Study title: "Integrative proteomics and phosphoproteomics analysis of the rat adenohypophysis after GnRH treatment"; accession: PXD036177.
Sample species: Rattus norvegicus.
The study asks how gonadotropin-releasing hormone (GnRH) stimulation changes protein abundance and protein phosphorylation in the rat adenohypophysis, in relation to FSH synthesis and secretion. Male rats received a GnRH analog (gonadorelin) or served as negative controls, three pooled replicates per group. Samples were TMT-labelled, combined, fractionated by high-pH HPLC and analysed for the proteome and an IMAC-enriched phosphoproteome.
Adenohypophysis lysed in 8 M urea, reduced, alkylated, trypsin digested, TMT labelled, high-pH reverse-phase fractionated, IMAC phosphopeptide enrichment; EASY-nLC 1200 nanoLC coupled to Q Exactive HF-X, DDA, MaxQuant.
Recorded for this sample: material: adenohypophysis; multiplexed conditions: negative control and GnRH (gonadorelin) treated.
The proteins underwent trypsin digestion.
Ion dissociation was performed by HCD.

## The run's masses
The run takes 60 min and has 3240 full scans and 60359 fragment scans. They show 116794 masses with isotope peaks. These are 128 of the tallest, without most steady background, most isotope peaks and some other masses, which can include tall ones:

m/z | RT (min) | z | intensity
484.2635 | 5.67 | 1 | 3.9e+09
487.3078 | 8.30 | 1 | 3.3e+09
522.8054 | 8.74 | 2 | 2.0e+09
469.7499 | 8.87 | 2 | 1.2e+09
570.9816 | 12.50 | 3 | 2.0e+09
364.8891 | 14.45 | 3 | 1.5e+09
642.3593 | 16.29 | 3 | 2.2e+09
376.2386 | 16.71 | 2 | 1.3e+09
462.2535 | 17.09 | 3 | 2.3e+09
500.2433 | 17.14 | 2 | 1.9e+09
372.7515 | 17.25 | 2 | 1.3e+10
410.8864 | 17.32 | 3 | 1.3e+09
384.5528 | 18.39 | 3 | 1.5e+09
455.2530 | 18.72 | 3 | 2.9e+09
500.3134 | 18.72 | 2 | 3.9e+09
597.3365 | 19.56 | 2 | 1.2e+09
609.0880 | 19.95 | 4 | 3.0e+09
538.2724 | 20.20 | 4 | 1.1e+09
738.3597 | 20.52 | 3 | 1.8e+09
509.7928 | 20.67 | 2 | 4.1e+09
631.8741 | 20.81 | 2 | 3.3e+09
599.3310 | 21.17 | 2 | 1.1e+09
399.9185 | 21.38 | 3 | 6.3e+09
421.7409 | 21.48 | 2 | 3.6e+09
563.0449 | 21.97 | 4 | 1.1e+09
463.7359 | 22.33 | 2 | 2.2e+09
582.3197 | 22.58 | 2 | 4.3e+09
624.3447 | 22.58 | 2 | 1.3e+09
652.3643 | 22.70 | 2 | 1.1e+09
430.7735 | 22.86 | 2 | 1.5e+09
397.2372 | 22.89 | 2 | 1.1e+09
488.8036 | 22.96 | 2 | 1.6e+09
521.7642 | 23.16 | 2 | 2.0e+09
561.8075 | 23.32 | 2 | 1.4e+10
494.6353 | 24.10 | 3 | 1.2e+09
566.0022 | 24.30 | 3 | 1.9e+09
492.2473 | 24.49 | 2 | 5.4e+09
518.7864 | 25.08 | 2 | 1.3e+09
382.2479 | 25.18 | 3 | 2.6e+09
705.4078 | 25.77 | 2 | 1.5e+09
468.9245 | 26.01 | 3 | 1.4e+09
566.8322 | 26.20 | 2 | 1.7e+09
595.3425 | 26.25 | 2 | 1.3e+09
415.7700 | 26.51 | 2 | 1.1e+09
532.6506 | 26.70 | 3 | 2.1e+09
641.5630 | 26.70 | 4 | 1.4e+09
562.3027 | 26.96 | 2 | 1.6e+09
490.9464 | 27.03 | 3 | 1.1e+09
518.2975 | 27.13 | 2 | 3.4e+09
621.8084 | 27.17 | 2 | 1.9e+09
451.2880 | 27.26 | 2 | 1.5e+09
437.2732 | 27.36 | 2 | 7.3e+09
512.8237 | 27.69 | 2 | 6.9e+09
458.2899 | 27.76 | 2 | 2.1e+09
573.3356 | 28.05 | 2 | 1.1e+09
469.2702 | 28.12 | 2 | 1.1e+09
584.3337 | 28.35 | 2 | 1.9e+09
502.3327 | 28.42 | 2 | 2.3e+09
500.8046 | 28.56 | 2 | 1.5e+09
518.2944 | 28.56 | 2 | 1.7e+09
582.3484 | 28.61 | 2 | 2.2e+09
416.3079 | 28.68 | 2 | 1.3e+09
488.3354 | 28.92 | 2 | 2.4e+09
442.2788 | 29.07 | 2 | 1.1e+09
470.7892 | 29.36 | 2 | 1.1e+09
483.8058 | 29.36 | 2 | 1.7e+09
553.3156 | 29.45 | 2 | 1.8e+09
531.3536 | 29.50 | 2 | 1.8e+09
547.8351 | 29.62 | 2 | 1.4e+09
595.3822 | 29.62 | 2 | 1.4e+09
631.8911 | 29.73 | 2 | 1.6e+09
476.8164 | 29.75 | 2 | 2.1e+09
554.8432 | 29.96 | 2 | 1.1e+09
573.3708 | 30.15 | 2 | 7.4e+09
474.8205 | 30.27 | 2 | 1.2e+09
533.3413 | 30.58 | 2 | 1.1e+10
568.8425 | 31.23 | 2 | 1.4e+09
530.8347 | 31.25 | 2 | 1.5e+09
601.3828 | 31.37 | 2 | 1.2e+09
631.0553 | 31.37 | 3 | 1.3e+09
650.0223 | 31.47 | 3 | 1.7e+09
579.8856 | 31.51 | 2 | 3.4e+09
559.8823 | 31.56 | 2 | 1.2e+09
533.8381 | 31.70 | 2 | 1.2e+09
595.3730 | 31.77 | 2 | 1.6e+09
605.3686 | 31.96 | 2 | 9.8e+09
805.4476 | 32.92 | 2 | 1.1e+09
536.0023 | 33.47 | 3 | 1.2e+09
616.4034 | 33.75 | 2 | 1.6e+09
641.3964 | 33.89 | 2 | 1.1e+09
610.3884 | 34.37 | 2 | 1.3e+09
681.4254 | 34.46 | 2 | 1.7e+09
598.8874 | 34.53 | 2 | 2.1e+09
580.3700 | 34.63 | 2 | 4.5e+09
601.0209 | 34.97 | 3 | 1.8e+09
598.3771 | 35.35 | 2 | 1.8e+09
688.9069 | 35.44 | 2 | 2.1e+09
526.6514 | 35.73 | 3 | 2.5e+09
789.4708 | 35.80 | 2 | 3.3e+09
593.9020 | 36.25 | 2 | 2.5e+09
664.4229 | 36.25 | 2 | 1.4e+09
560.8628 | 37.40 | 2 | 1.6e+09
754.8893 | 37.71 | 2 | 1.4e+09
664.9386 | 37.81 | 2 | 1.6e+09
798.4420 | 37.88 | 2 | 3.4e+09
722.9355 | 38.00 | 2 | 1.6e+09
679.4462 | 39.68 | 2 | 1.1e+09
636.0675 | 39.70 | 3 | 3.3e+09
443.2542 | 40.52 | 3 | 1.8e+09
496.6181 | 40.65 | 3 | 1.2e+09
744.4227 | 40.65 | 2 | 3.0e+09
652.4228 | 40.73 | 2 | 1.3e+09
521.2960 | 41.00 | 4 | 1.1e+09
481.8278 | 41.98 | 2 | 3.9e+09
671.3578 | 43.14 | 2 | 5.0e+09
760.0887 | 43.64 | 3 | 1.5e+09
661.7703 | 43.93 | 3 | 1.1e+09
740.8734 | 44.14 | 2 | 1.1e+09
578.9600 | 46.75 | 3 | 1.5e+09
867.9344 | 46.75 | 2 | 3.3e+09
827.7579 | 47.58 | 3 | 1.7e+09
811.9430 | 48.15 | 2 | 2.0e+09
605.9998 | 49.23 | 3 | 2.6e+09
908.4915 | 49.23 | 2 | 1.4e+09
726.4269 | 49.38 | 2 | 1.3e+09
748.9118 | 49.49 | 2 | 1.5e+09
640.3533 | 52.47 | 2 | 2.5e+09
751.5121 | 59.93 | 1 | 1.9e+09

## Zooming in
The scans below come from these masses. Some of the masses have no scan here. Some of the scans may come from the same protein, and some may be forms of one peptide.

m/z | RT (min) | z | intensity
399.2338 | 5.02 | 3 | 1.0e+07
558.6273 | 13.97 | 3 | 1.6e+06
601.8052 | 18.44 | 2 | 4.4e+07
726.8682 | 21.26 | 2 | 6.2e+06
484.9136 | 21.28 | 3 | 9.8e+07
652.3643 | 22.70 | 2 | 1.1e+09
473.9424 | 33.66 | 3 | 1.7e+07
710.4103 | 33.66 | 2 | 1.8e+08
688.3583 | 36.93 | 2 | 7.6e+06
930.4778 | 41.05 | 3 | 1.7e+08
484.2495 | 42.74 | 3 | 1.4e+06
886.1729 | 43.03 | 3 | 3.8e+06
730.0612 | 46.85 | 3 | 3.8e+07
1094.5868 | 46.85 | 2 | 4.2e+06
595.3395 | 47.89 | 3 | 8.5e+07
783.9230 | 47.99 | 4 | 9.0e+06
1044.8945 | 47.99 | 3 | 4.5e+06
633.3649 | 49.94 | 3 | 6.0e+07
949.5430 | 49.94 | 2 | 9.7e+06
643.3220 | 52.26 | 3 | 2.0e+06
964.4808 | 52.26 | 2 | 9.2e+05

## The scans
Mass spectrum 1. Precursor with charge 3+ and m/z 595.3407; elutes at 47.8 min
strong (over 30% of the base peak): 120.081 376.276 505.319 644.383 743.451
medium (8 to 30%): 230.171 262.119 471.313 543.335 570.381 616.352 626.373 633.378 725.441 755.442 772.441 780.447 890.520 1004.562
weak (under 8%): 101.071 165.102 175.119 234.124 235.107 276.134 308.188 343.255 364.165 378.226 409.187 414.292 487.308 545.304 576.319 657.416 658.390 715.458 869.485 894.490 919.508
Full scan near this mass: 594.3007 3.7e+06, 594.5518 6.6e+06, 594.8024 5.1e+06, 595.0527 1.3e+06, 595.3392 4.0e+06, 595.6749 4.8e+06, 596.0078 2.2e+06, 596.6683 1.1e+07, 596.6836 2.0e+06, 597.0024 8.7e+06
Fragment ions: 376.276 = y(1)+ +K(tmt), 505.319 = y(2)+ +E, 633.378 = y(3)+ +Q, 780.447 = y(4)+ +F, 894.490 = y(5)+ +N, 343.255 = b(1)+ +(tmt)-L, 414.292 = b(2)+ +A, 543.335 = b(3)+ +E, 644.383 = b(4)+ +T, 743.451 = b(5)+ +V, 890.520 = b(6)+ +F, 1004.562 = b(7)+ +N, 487.308 = y(2)-H2O+, 616.352 = y(3)-NH3+, 308.188 = y(3)-H2O++, 626.373 = b(4)-H2O+, 725.441 = b(5)-H2O+, 715.458 = a(5)+, 234.124 = int(FN-CO), 262.119 = int(FN), 276.134 = int(FQ), 409.187 = int(FNF), 101.071 = Q immonium, 120.081 = F immonium, 230.171 = cleaved tag
Suggested sequence: (tmt)-LAETVFNFQEK(tmt)
Probability: 99%

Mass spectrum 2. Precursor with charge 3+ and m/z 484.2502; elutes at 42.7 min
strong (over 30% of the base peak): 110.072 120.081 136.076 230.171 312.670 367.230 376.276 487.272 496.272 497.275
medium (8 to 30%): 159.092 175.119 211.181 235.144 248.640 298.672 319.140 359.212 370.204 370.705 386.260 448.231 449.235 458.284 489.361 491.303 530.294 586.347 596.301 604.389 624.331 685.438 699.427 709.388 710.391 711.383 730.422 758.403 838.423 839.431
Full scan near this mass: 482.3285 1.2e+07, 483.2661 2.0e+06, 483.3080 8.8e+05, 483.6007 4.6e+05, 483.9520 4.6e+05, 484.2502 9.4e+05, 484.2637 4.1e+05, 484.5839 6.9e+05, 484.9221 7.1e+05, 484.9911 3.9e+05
Fragment ions: 319.140 = y(2)+ +HY, 367.230 = b(1)+ +(tmt)-H, 530.294 = b(2)+ +Y, 758.403 = b(4)+ +LD, 370.705 = b(4)-H2O++, 110.072 = H immonium, 120.081 = F immonium, 136.076 = Y immonium, 230.171 = cleaved tag
Suggested sequence: (tmt)-HYLDFINHY
Probability: 95%

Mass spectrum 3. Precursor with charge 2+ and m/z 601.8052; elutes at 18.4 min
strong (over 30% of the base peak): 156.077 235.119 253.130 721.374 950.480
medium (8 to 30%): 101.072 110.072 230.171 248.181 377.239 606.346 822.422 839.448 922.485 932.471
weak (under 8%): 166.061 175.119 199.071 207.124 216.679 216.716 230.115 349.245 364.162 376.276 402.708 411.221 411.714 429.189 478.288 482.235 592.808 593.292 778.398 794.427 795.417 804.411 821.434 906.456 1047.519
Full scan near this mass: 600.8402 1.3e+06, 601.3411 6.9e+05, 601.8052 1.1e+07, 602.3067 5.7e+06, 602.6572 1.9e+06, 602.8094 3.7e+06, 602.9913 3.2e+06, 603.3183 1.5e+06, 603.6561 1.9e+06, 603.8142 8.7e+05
Fragment ions: 156.077 = y(1)+ +H, 253.130 = y(2)+ +P, 482.235 = y(4)+ +TQ, 377.239 = b(1)+ +(tmt)-F, 478.288 = b(2)+ +T, 606.346 = b(3)+ +Q, 721.374 = b(4)+ +D, 822.422 = b(5)+ +T, 950.480 = b(6)+ +Q, 235.119 = y(2)-H2O+, 364.162 = y(3)-NH3+, 804.411 = b(5)-H2O+, 932.471 = b(6)-H2O+, 349.245 = a(1)+, 794.427 = a(5)+, 922.485 = a(6)+, 593.292 = precursor-NH3++, 230.115 = int(TQ), 101.072 = Q immonium, 110.072 = H immonium, 230.171 = cleaved tag
Suggested sequence: (tmt)-FTQDTQPH
Probability: 99%

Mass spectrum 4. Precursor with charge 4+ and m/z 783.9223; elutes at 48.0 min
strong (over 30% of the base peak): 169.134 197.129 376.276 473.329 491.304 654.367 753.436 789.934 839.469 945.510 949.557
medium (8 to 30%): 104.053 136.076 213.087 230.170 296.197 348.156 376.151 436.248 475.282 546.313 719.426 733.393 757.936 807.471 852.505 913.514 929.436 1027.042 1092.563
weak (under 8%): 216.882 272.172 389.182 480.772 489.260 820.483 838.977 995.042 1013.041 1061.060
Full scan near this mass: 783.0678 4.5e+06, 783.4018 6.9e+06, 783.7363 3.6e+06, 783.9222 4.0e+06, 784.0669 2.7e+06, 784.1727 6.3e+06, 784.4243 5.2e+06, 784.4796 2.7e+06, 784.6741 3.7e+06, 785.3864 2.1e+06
Fragment ions: 376.276 = y(1)+ +K(tmt), 491.304 = y(2)+ +D, 654.367 = y(3)+ +Y, 753.436 = y(4)+ +V, 852.505 = y(5)+ +V, 949.557 = y(6)+ +P, 475.282 = y(6)++, 546.313 = b(5)++, 733.393 = b(8)++ +PNY, 789.934 = b(9)++ +I, 839.469 = b(10)++ +V, 945.510 = b(12)++ +PD, 1027.042 = b(13)++ +Y, 1092.563 = b(14)++ +M, 169.134 = int(VP-CO), 197.129 = int(VP), 213.087 = int(PD), 296.197 = int(PVV), 376.151 = int(PDY), 104.053 = M immonium, 136.076 = Y immonium, 230.170 = cleaved tag
Suggested sequence: (tmt)-M(ox)DLEK(tmt)PNYIVPDYMPVVYDK(tmt)
Probability: 99%

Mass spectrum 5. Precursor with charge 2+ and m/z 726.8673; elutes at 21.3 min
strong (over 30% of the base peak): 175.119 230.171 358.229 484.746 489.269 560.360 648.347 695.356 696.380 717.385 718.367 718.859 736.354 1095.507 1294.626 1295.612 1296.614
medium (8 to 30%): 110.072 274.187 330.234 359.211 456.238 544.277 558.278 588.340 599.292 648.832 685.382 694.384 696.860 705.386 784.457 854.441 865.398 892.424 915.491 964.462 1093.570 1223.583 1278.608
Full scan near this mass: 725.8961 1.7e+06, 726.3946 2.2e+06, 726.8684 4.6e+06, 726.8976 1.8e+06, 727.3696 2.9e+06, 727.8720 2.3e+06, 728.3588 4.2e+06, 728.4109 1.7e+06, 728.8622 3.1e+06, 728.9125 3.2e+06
Fragment ions: 175.119 = y(1)+ +R, 599.292 = y(5)+, 736.354 = y(6)+ +H, 865.398 = y(7)+ +E, 964.462 = y(8)+ +V, 1095.507 = y(9)+ +M, 358.229 = b(1)+ +(tmt)-Q, 489.269 = b(2)+ +M, 588.340 = b(3)+ +V, 717.385 = b(4)+ +E, 854.441 = b(5)+ +H, 456.238 = b(6)++ +G, 484.746 = b(7)++ +G, 558.278 = b(8)++ +F, 1278.608 = b(9)+ +Y, 330.234 = a(1)+, 110.072 = H immonium, 230.171 = cleaved tag
Suggested sequence: (tmt)-QMVEHGGFYR
Probability: 99%

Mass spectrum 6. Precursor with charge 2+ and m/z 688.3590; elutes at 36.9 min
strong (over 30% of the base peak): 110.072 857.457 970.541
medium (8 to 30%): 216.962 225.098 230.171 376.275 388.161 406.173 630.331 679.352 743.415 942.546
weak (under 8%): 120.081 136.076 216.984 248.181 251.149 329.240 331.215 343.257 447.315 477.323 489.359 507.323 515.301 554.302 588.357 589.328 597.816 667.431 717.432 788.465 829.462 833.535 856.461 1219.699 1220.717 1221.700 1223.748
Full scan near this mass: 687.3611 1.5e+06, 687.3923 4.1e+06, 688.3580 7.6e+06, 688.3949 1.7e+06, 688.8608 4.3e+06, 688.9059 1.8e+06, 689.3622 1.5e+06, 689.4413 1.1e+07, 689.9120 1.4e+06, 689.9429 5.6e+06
Fragment ions: 406.173 = y(3)+ +HSY, 515.301 = b(3)+ +(tmt)-AVD, 630.331 = b(4)+ +D, 743.415 = b(5)+ +L, 857.457 = b(6)+ +N, 970.541 = b(7)+ +L, 554.302 = b(8)++ +H, 597.816 = b(9)++ +S, 388.161 = y(3)-H2O+, 829.462 = a(6)+, 942.546 = a(7)+, 679.352 = precursor-H2O++, 225.098 = int(HS), 251.149 = int(LH), 110.072 = H immonium, 136.076 = Y immonium, 230.171 = cleaved tag
Suggested sequence: (tmt)-AVDDLNLHSY
Probability: 98%

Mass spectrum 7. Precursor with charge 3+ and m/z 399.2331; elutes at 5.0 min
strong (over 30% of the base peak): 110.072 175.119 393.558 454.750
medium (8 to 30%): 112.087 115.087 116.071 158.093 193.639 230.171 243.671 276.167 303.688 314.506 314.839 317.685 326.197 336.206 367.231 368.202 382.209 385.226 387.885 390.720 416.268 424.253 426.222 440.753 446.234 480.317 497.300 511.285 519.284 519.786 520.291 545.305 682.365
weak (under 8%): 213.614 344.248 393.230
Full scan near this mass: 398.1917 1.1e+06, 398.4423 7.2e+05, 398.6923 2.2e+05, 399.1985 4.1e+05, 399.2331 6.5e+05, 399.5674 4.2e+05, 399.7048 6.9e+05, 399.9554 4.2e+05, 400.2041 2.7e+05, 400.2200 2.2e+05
Fragment ions: 175.119 = y(1)+ +R, 545.305 = y(4)+ +EQL, 682.365 = y(5)+ +H, 193.639 = b(1)++ +(tmt)-R, 326.197 = b(3)++ +QH, 390.720 = b(4)++ +E, 454.750 = b(5)++ +Q, 158.093 = y(1)-NH3+, 497.300 = b(2)-NH3+, 317.685 = b(3)-NH3++, 382.209 = b(4)-NH3++, 446.234 = b(5)-NH3++, 393.230 = precursor-H2O+++, 393.558 = precursor-NH3+++, 110.072 = H immonium, 112.087 = R-NH3 immonium, 230.171 = cleaved tag
Suggested sequence: (tmt)-RQHEQLR
Probability: 99%

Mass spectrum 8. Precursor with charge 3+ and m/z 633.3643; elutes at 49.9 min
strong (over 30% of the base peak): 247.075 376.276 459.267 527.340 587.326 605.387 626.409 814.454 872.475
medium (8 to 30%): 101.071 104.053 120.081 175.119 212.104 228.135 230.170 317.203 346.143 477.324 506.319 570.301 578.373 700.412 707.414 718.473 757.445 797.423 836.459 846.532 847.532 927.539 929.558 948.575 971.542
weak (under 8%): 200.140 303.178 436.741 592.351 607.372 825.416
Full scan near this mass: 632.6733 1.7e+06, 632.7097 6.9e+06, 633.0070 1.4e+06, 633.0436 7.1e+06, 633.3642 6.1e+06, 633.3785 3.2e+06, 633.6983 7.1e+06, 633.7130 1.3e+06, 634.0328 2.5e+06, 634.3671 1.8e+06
Fragment ions: 175.119 = y(1)+ +R, 303.178 = y(2)+ +Q, 459.267 = y(4)+ +GV, 587.326 = y(5)+ +Q, 700.412 = y(6)+ +I, 814.454 = y(7)+ +N, 927.539 = y(8)+ +L, 317.203 = b(1)+ +(tmt)-S, 527.340 = b(3)+ +PL, 626.409 = b(4)+ +V, 757.445 = b(5)+ +M, 872.475 = b(6)+ +D, 971.542 = b(7)+ +V, 570.301 = y(5)-NH3+, 797.423 = y(7)-NH3+, 200.140 = int(LN-CO), 228.135 = int(LN), 247.075 = int(MD), 346.143 = int(VMD), 101.071 = Q immonium, 104.053 = M immonium, 230.170 = cleaved tag
Suggested sequence: (tmt)-SPLVMDVLNIQGVQR
Probability: 99%
Looks chimeric with: (tmt)-LYVIQTLEETTK(tmt) (3+), giving 376.276 = y(1)+, 477.324 = y(2)+, 506.319 = b(2)+, 578.373 = y(3)+, 605.387 = b(3)+, 707.414 = y(4)+, 718.473 = b(4)+, 836.459 = y(5)+, 846.532 = b(5)+

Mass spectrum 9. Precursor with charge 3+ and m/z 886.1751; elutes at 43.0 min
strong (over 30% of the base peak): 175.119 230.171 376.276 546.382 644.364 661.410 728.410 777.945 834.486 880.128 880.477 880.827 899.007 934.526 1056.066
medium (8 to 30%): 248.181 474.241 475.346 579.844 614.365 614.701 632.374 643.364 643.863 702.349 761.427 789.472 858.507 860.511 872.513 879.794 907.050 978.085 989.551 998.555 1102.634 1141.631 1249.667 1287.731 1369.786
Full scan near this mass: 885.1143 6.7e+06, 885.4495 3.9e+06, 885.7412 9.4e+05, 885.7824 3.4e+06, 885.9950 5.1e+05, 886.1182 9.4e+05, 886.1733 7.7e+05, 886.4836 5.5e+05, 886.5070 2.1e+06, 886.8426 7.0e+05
Fragment ions: 376.276 = y(1)+ +K(tmt), 475.346 = y(2)+ +V, 546.382 = y(3)+ +A, 661.410 = y(4)+ +N(deam), 789.472 = y(5)+ +Q, 860.511 = y(6)+ +A, 989.551 = y(7)+ +E, 1102.634 = y(8)+ +I, 1369.786 = y(11)+ +PAV, 978.085 = y(14)++ +K(tmt)VE, 474.241 = b(2)+ +(tmt)-ED, 702.349 = b(4)+ +LD, 579.844 = b(6)++ +K(tmt)V, 1287.731 = b(7)+ +E, 644.364 = b(7)++, 728.410 = b(9)++ +PA, 777.945 = b(10)++ +V, 834.486 = b(11)++ +I, 899.007 = b(12)++ +E, 934.526 = b(13)++ +A, 998.555 = b(14)++ +Q, 1056.066 = b(15)++ +N(deam), 230.171 = cleaved tag
Suggested sequence: (tmt)-EDLDK(tmt)VEPAVIEAQN(deam)AVK(tmt)
Probability: 99%

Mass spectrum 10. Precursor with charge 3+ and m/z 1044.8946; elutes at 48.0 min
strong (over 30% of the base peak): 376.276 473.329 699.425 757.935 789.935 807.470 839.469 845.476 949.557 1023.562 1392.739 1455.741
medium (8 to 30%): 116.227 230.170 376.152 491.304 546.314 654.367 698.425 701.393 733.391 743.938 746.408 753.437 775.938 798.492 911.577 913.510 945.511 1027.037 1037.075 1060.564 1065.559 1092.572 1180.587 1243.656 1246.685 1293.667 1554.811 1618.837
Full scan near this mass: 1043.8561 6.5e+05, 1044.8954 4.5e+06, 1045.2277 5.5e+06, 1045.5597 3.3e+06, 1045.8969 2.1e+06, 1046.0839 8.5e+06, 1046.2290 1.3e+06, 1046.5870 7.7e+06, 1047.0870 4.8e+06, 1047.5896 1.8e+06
Same neutral mass as scan 4, in a different charge state and at about the same time. Recurring here: scan 4's b(12)++, b(13)++, b(14)++, y(1)+, y(2)+, y(3)+, y(4)+ and y(6)+.
Fragment ions: 376.276 = y(1)+ +K(tmt), 491.304 = y(2)+ +D, 654.367 = y(3)+ +Y, 753.437 = y(4)+ +V, 949.557 = y(6)+ +PV, 1243.656 = y(8)+ +YM, 1455.741 = y(10)+ +PD, 1554.811 = y(11)+ +V, 546.314 = b(5)++, 733.391 = b(8)++ +PNY, 789.935 = b(9)++ +I, 839.469 = b(10)++ +V, 945.511 = b(12)++ +PD, 1027.037 = b(13)++ +Y, 1092.572 = b(14)++ +M, 1023.562 = precursor-CH4SO+++, 376.152 = int(PDY), 230.170 = cleaved tag
Suggested sequence: (tmt)-M(ox)DLEK(tmt)PNYIVPDYMPVVYDK(tmt)
Probability: 99%

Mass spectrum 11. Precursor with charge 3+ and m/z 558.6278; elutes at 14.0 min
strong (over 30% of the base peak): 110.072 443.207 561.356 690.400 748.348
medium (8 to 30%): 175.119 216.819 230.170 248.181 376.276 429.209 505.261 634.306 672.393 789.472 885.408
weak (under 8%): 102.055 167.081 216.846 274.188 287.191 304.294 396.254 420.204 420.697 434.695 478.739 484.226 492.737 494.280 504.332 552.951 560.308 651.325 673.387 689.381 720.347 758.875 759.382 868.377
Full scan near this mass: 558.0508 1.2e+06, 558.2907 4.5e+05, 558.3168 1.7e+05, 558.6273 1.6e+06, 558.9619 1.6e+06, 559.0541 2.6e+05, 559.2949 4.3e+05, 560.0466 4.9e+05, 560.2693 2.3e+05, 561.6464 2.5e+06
Fragment ions: 376.276 = y(1)+ +K(tmt), 504.332 = y(2)+ +Q, 561.356 = y(3)+ +G, 690.400 = y(4)+ +E, 789.472 = y(5)+ +V, 287.191 = b(1)+ +(tmt)-G, 505.261 = b(2)+ +W(diox), 634.306 = b(3)+ +E, 748.348 = b(4)+ +N, 885.408 = b(5)+ +H, 443.207 = b(5)++, 492.737 = b(6)++ +V, 672.393 = y(4)-H2O+, 868.377 = b(5)-NH3+, 434.695 = b(5)-NH3++, 484.226 = b(6)-NH3++, 720.347 = a(4)+, 552.951 = precursor-NH3+++, 102.055 = E immonium, 110.072 = H immonium, 230.170 = cleaved tag
Suggested sequence: (tmt)-GW(diox)ENHVEGQK(tmt)
Probability: 90%

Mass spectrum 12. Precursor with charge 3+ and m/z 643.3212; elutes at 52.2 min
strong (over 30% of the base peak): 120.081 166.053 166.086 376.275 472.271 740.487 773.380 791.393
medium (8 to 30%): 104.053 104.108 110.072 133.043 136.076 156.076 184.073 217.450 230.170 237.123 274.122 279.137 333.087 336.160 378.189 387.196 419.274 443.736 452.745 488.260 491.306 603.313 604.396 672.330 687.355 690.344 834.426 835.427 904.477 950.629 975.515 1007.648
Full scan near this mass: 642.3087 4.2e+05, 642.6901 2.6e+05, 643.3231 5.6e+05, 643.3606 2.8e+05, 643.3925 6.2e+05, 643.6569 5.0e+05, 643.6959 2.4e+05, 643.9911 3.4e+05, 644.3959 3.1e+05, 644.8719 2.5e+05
Fragment ions: 166.086 = y(1)+ +F, 237.123 = y(2)+ +A, 472.271 = b(2)+ +(tmt)-NQ, 603.313 = b(3)+ +M, 690.344 = b(4)+ +S, 791.393 = b(5)+ +T, 904.477 = b(6)+ +I, 975.515 = b(7)+ +A, 672.330 = b(4)-H2O+, 773.380 = b(5)-H2O+, 274.122 = int(C(cam)L), 333.087 = int(GDC(cam)), 104.053 = M immonium, 120.081 = F immonium, 133.043 = C(cam) immonium, 230.170 = cleaved tag
Suggested sequence: (tmt)-NQMSTIAGDC(cam)LLSAAF
Probability: 99%

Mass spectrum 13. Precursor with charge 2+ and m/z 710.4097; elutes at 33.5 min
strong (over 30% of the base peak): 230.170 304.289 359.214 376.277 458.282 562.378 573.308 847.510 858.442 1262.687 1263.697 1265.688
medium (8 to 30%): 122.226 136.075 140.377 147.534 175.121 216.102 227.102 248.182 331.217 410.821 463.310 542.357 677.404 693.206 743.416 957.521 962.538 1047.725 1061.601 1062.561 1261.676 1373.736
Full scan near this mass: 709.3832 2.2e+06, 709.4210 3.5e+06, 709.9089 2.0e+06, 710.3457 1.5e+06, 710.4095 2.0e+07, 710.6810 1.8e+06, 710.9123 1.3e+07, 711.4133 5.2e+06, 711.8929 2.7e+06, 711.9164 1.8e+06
Fragment ions: 376.277 = y(1)+ +K(tmt), 463.310 = y(2)+ +S, 562.378 = y(3)+ +V, 677.404 = y(4)+ +D, 847.510 = y(6)+ +GL, 962.538 = y(7)+ +D, 1061.601 = y(8)+ +V, 359.214 = b(1)+ +(tmt)-E, 458.282 = b(2)+ +V, 573.308 = b(3)+ +D, 743.416 = b(5)+ +GL, 858.442 = b(6)+ +D, 957.521 = b(7)+ +V, 331.217 = a(1)+, 230.170 = cleaved tag
Suggested sequence: (tmt)-EVDGLDVSK(tmt)
Probability: 99%

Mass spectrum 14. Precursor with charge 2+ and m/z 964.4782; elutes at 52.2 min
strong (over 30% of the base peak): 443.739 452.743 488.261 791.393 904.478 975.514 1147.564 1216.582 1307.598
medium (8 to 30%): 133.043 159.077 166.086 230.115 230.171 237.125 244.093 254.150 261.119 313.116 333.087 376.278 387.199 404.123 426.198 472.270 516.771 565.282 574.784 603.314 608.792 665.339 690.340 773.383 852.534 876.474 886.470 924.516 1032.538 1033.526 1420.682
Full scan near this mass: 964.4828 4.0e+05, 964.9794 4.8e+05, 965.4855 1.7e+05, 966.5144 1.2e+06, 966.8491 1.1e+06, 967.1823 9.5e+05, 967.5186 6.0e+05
The same neutral mass as scan 12, in a different charge state and at about the same time. Shared peaks include that scan's b(2)+, b(3)+, b(4)+, b(5)+, b(6)+, b(7)+, y(1)+ and y(2)+.
Fragment ions: 166.086 = y(1)+ +F, 237.125 = y(2)+ +A, 472.270 = b(2)+ +(tmt)-NQ, 603.314 = b(3)+ +M, 690.340 = b(4)+ +S, 791.393 = b(5)+ +T, 904.478 = b(6)+ +I, 975.514 = b(7)+ +A, 1032.538 = b(8)+ +G, 1147.564 = b(9)+ +D, 1307.598 = b(10)+ +C(cam), 1420.682 = b(11)+ +L, 773.383 = b(5)-H2O+, 886.470 = b(6)-H2O+, 159.077 = int(SA), 230.115 = int(SAA), 244.093 = int(AGD), 333.087 = int(GDC(cam)), 404.123 = int(AGDC(cam)), 133.043 = C(cam) immonium, 230.171 = cleaved tag
Suggested sequence: (tmt)-NQMSTIAGDC(cam)LLSAAF
Probability: 99%

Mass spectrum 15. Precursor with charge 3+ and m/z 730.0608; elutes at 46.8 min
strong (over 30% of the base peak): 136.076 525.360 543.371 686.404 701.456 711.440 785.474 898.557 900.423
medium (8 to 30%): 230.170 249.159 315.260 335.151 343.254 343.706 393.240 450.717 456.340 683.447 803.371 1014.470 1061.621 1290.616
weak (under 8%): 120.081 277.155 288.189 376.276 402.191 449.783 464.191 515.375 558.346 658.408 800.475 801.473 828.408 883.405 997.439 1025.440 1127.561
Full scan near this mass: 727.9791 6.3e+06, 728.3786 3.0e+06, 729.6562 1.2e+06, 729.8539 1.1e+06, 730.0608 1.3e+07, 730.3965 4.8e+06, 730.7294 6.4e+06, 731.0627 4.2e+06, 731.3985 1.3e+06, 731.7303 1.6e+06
Fragment ions: 335.151 = y(2)+ +C(cam)R, 464.191 = y(3)+ +E, 803.371 = y(6)+ +PIE, 402.191 = y(6)++, 900.423 = y(7)+ +P, 450.717 = y(7)++, 1014.470 = y(8)+ +N, 1127.561 = y(9)+ +L, 1290.616 = y(10)+ +Y, 343.254 = b(1)+ +(tmt)-I, 558.346 = b(3)+ +TN, 686.404 = b(4)+ +Q, 785.474 = b(5)+ +V, 898.557 = b(6)+ +I, 1061.621 = b(7)+ +Y, 883.405 = y(7)-NH3+, 997.439 = y(8)-NH3+, 315.260 = a(1)+, 658.408 = a(4)+, 249.159 = int(IY-CO), 277.155 = int(IY), 136.076 = Y immonium, 230.170 = cleaved tag
Suggested sequence: (tmt)-ITNQVIYLNPPIEEC(cam)R
Probability: 99%

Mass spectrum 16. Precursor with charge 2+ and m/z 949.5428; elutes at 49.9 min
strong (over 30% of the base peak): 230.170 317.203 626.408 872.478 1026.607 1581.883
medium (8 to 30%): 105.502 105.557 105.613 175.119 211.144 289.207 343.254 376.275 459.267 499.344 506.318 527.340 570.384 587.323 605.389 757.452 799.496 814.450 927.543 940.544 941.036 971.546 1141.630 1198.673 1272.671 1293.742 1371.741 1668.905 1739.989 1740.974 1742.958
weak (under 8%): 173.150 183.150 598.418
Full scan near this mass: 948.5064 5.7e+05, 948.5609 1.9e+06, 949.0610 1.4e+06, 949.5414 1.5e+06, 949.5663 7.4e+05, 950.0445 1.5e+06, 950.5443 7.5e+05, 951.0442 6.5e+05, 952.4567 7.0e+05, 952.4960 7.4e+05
The same neutral mass as scan 8, at another charge and at about the same time. Shared peaks include that scan's b(5)+, b(6)+, b(7)+, y(1)+, y(4)+, y(5)+, y(7)+ and y(8)+.
Fragment ions: 175.119 = y(1)+ +R, 459.267 = y(4)+ +GVQ, 587.323 = y(5)+ +Q, 814.450 = y(7)+ +NI, 927.543 = y(8)+ +L, 1026.607 = y(9)+ +V, 1141.630 = y(10)+ +D, 1272.671 = y(11)+ +M, 1371.741 = y(12)+ +V, 1581.883 = y(14)+ +PL, 317.203 = b(1)+ +(tmt)-S, 527.340 = b(3)+ +PL, 626.408 = b(4)+ +V, 757.452 = b(5)+ +M, 872.478 = b(6)+ +D, 971.546 = b(7)+ +V, 1198.673 = b(9)+ +LN, 1293.742 = b(10)-H2O+, 289.207 = a(1)+, 499.344 = a(3)+, 940.544 = precursor-H2O++, 941.036 = precursor-NH3++, 183.150 = int(PL-CO), 211.144 = int(PL), 230.170 = cleaved tag
Suggested sequence: (tmt)-SPLVMDVLNIQGVQR
Probability: 99%

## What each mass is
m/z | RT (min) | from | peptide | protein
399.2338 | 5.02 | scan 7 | (tmt)-RQHEQLR | Dync1h1
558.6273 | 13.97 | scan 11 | (tmt)-GW(diox)ENHVEGQK(tmt) | Dync1h1
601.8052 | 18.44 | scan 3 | (tmt)-FTQDTQPH | Dync1h1
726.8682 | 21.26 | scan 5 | (tmt)-QMVEHGGFYR | Dync1h1
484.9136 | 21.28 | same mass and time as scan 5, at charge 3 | (tmt)-QMVEHGGFYR | Dync1h1
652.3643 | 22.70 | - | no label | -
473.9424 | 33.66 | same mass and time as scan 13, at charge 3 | (tmt)-EVDGLDVSK(tmt) | Dync1h1
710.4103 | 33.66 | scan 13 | (tmt)-EVDGLDVSK(tmt) | Dync1h1
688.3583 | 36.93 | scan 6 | (tmt)-AVDDLNLHSY | Dync1h1
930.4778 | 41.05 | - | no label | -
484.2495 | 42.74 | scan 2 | (tmt)-HYLDFINHY | Dync1h1
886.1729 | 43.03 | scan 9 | (tmt)-EDLDK(tmt)VEPAVIEAQN(deam)AVK(tmt) | Dync1h1
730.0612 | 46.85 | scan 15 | (tmt)-ITNQVIYLNPPIEEC(cam)R | Dync1h1
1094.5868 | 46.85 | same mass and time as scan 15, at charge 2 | (tmt)-ITNQVIYLNPPIEEC(cam)R | Dync1h1
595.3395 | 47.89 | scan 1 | (tmt)-LAETVFNFQEK(tmt) | Dync1h1
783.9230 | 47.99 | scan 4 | (tmt)-M(ox)DLEK(tmt)PNYIVPDYMPVVYDK(tmt) | Dync1h1
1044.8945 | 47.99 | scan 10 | (tmt)-M(ox)DLEK(tmt)PNYIVPDYMPVVYDK(tmt) | Dync1h1
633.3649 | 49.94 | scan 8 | (tmt)-SPLVMDVLNIQGVQR | Dync1h1
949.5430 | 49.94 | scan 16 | (tmt)-SPLVMDVLNIQGVQR | Dync1h1
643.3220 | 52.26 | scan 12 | (tmt)-NQMSTIAGDC(cam)LLSAAF | Dync1h1
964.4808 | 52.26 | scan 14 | (tmt)-NQMSTIAGDC(cam)LLSAAF | Dync1h1

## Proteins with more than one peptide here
- Scans 1, 2, 3, 4, 5, 6, 7, 8, 9, 10, 11, 12, 13, 14, 15 and 16: 13 peptides of Cytoplasmic dynein 1 heavy chain 1 (Dync1h1, P38650). These scans cover residues 469-475, 530-538, 670-679, 834-844, 882-891, 962-977, 1583-1597, 2683-2692, 2782-2789, 3111-3130, 3173-3181, 3278-3295 and 3496-3511 of its 4644 residues.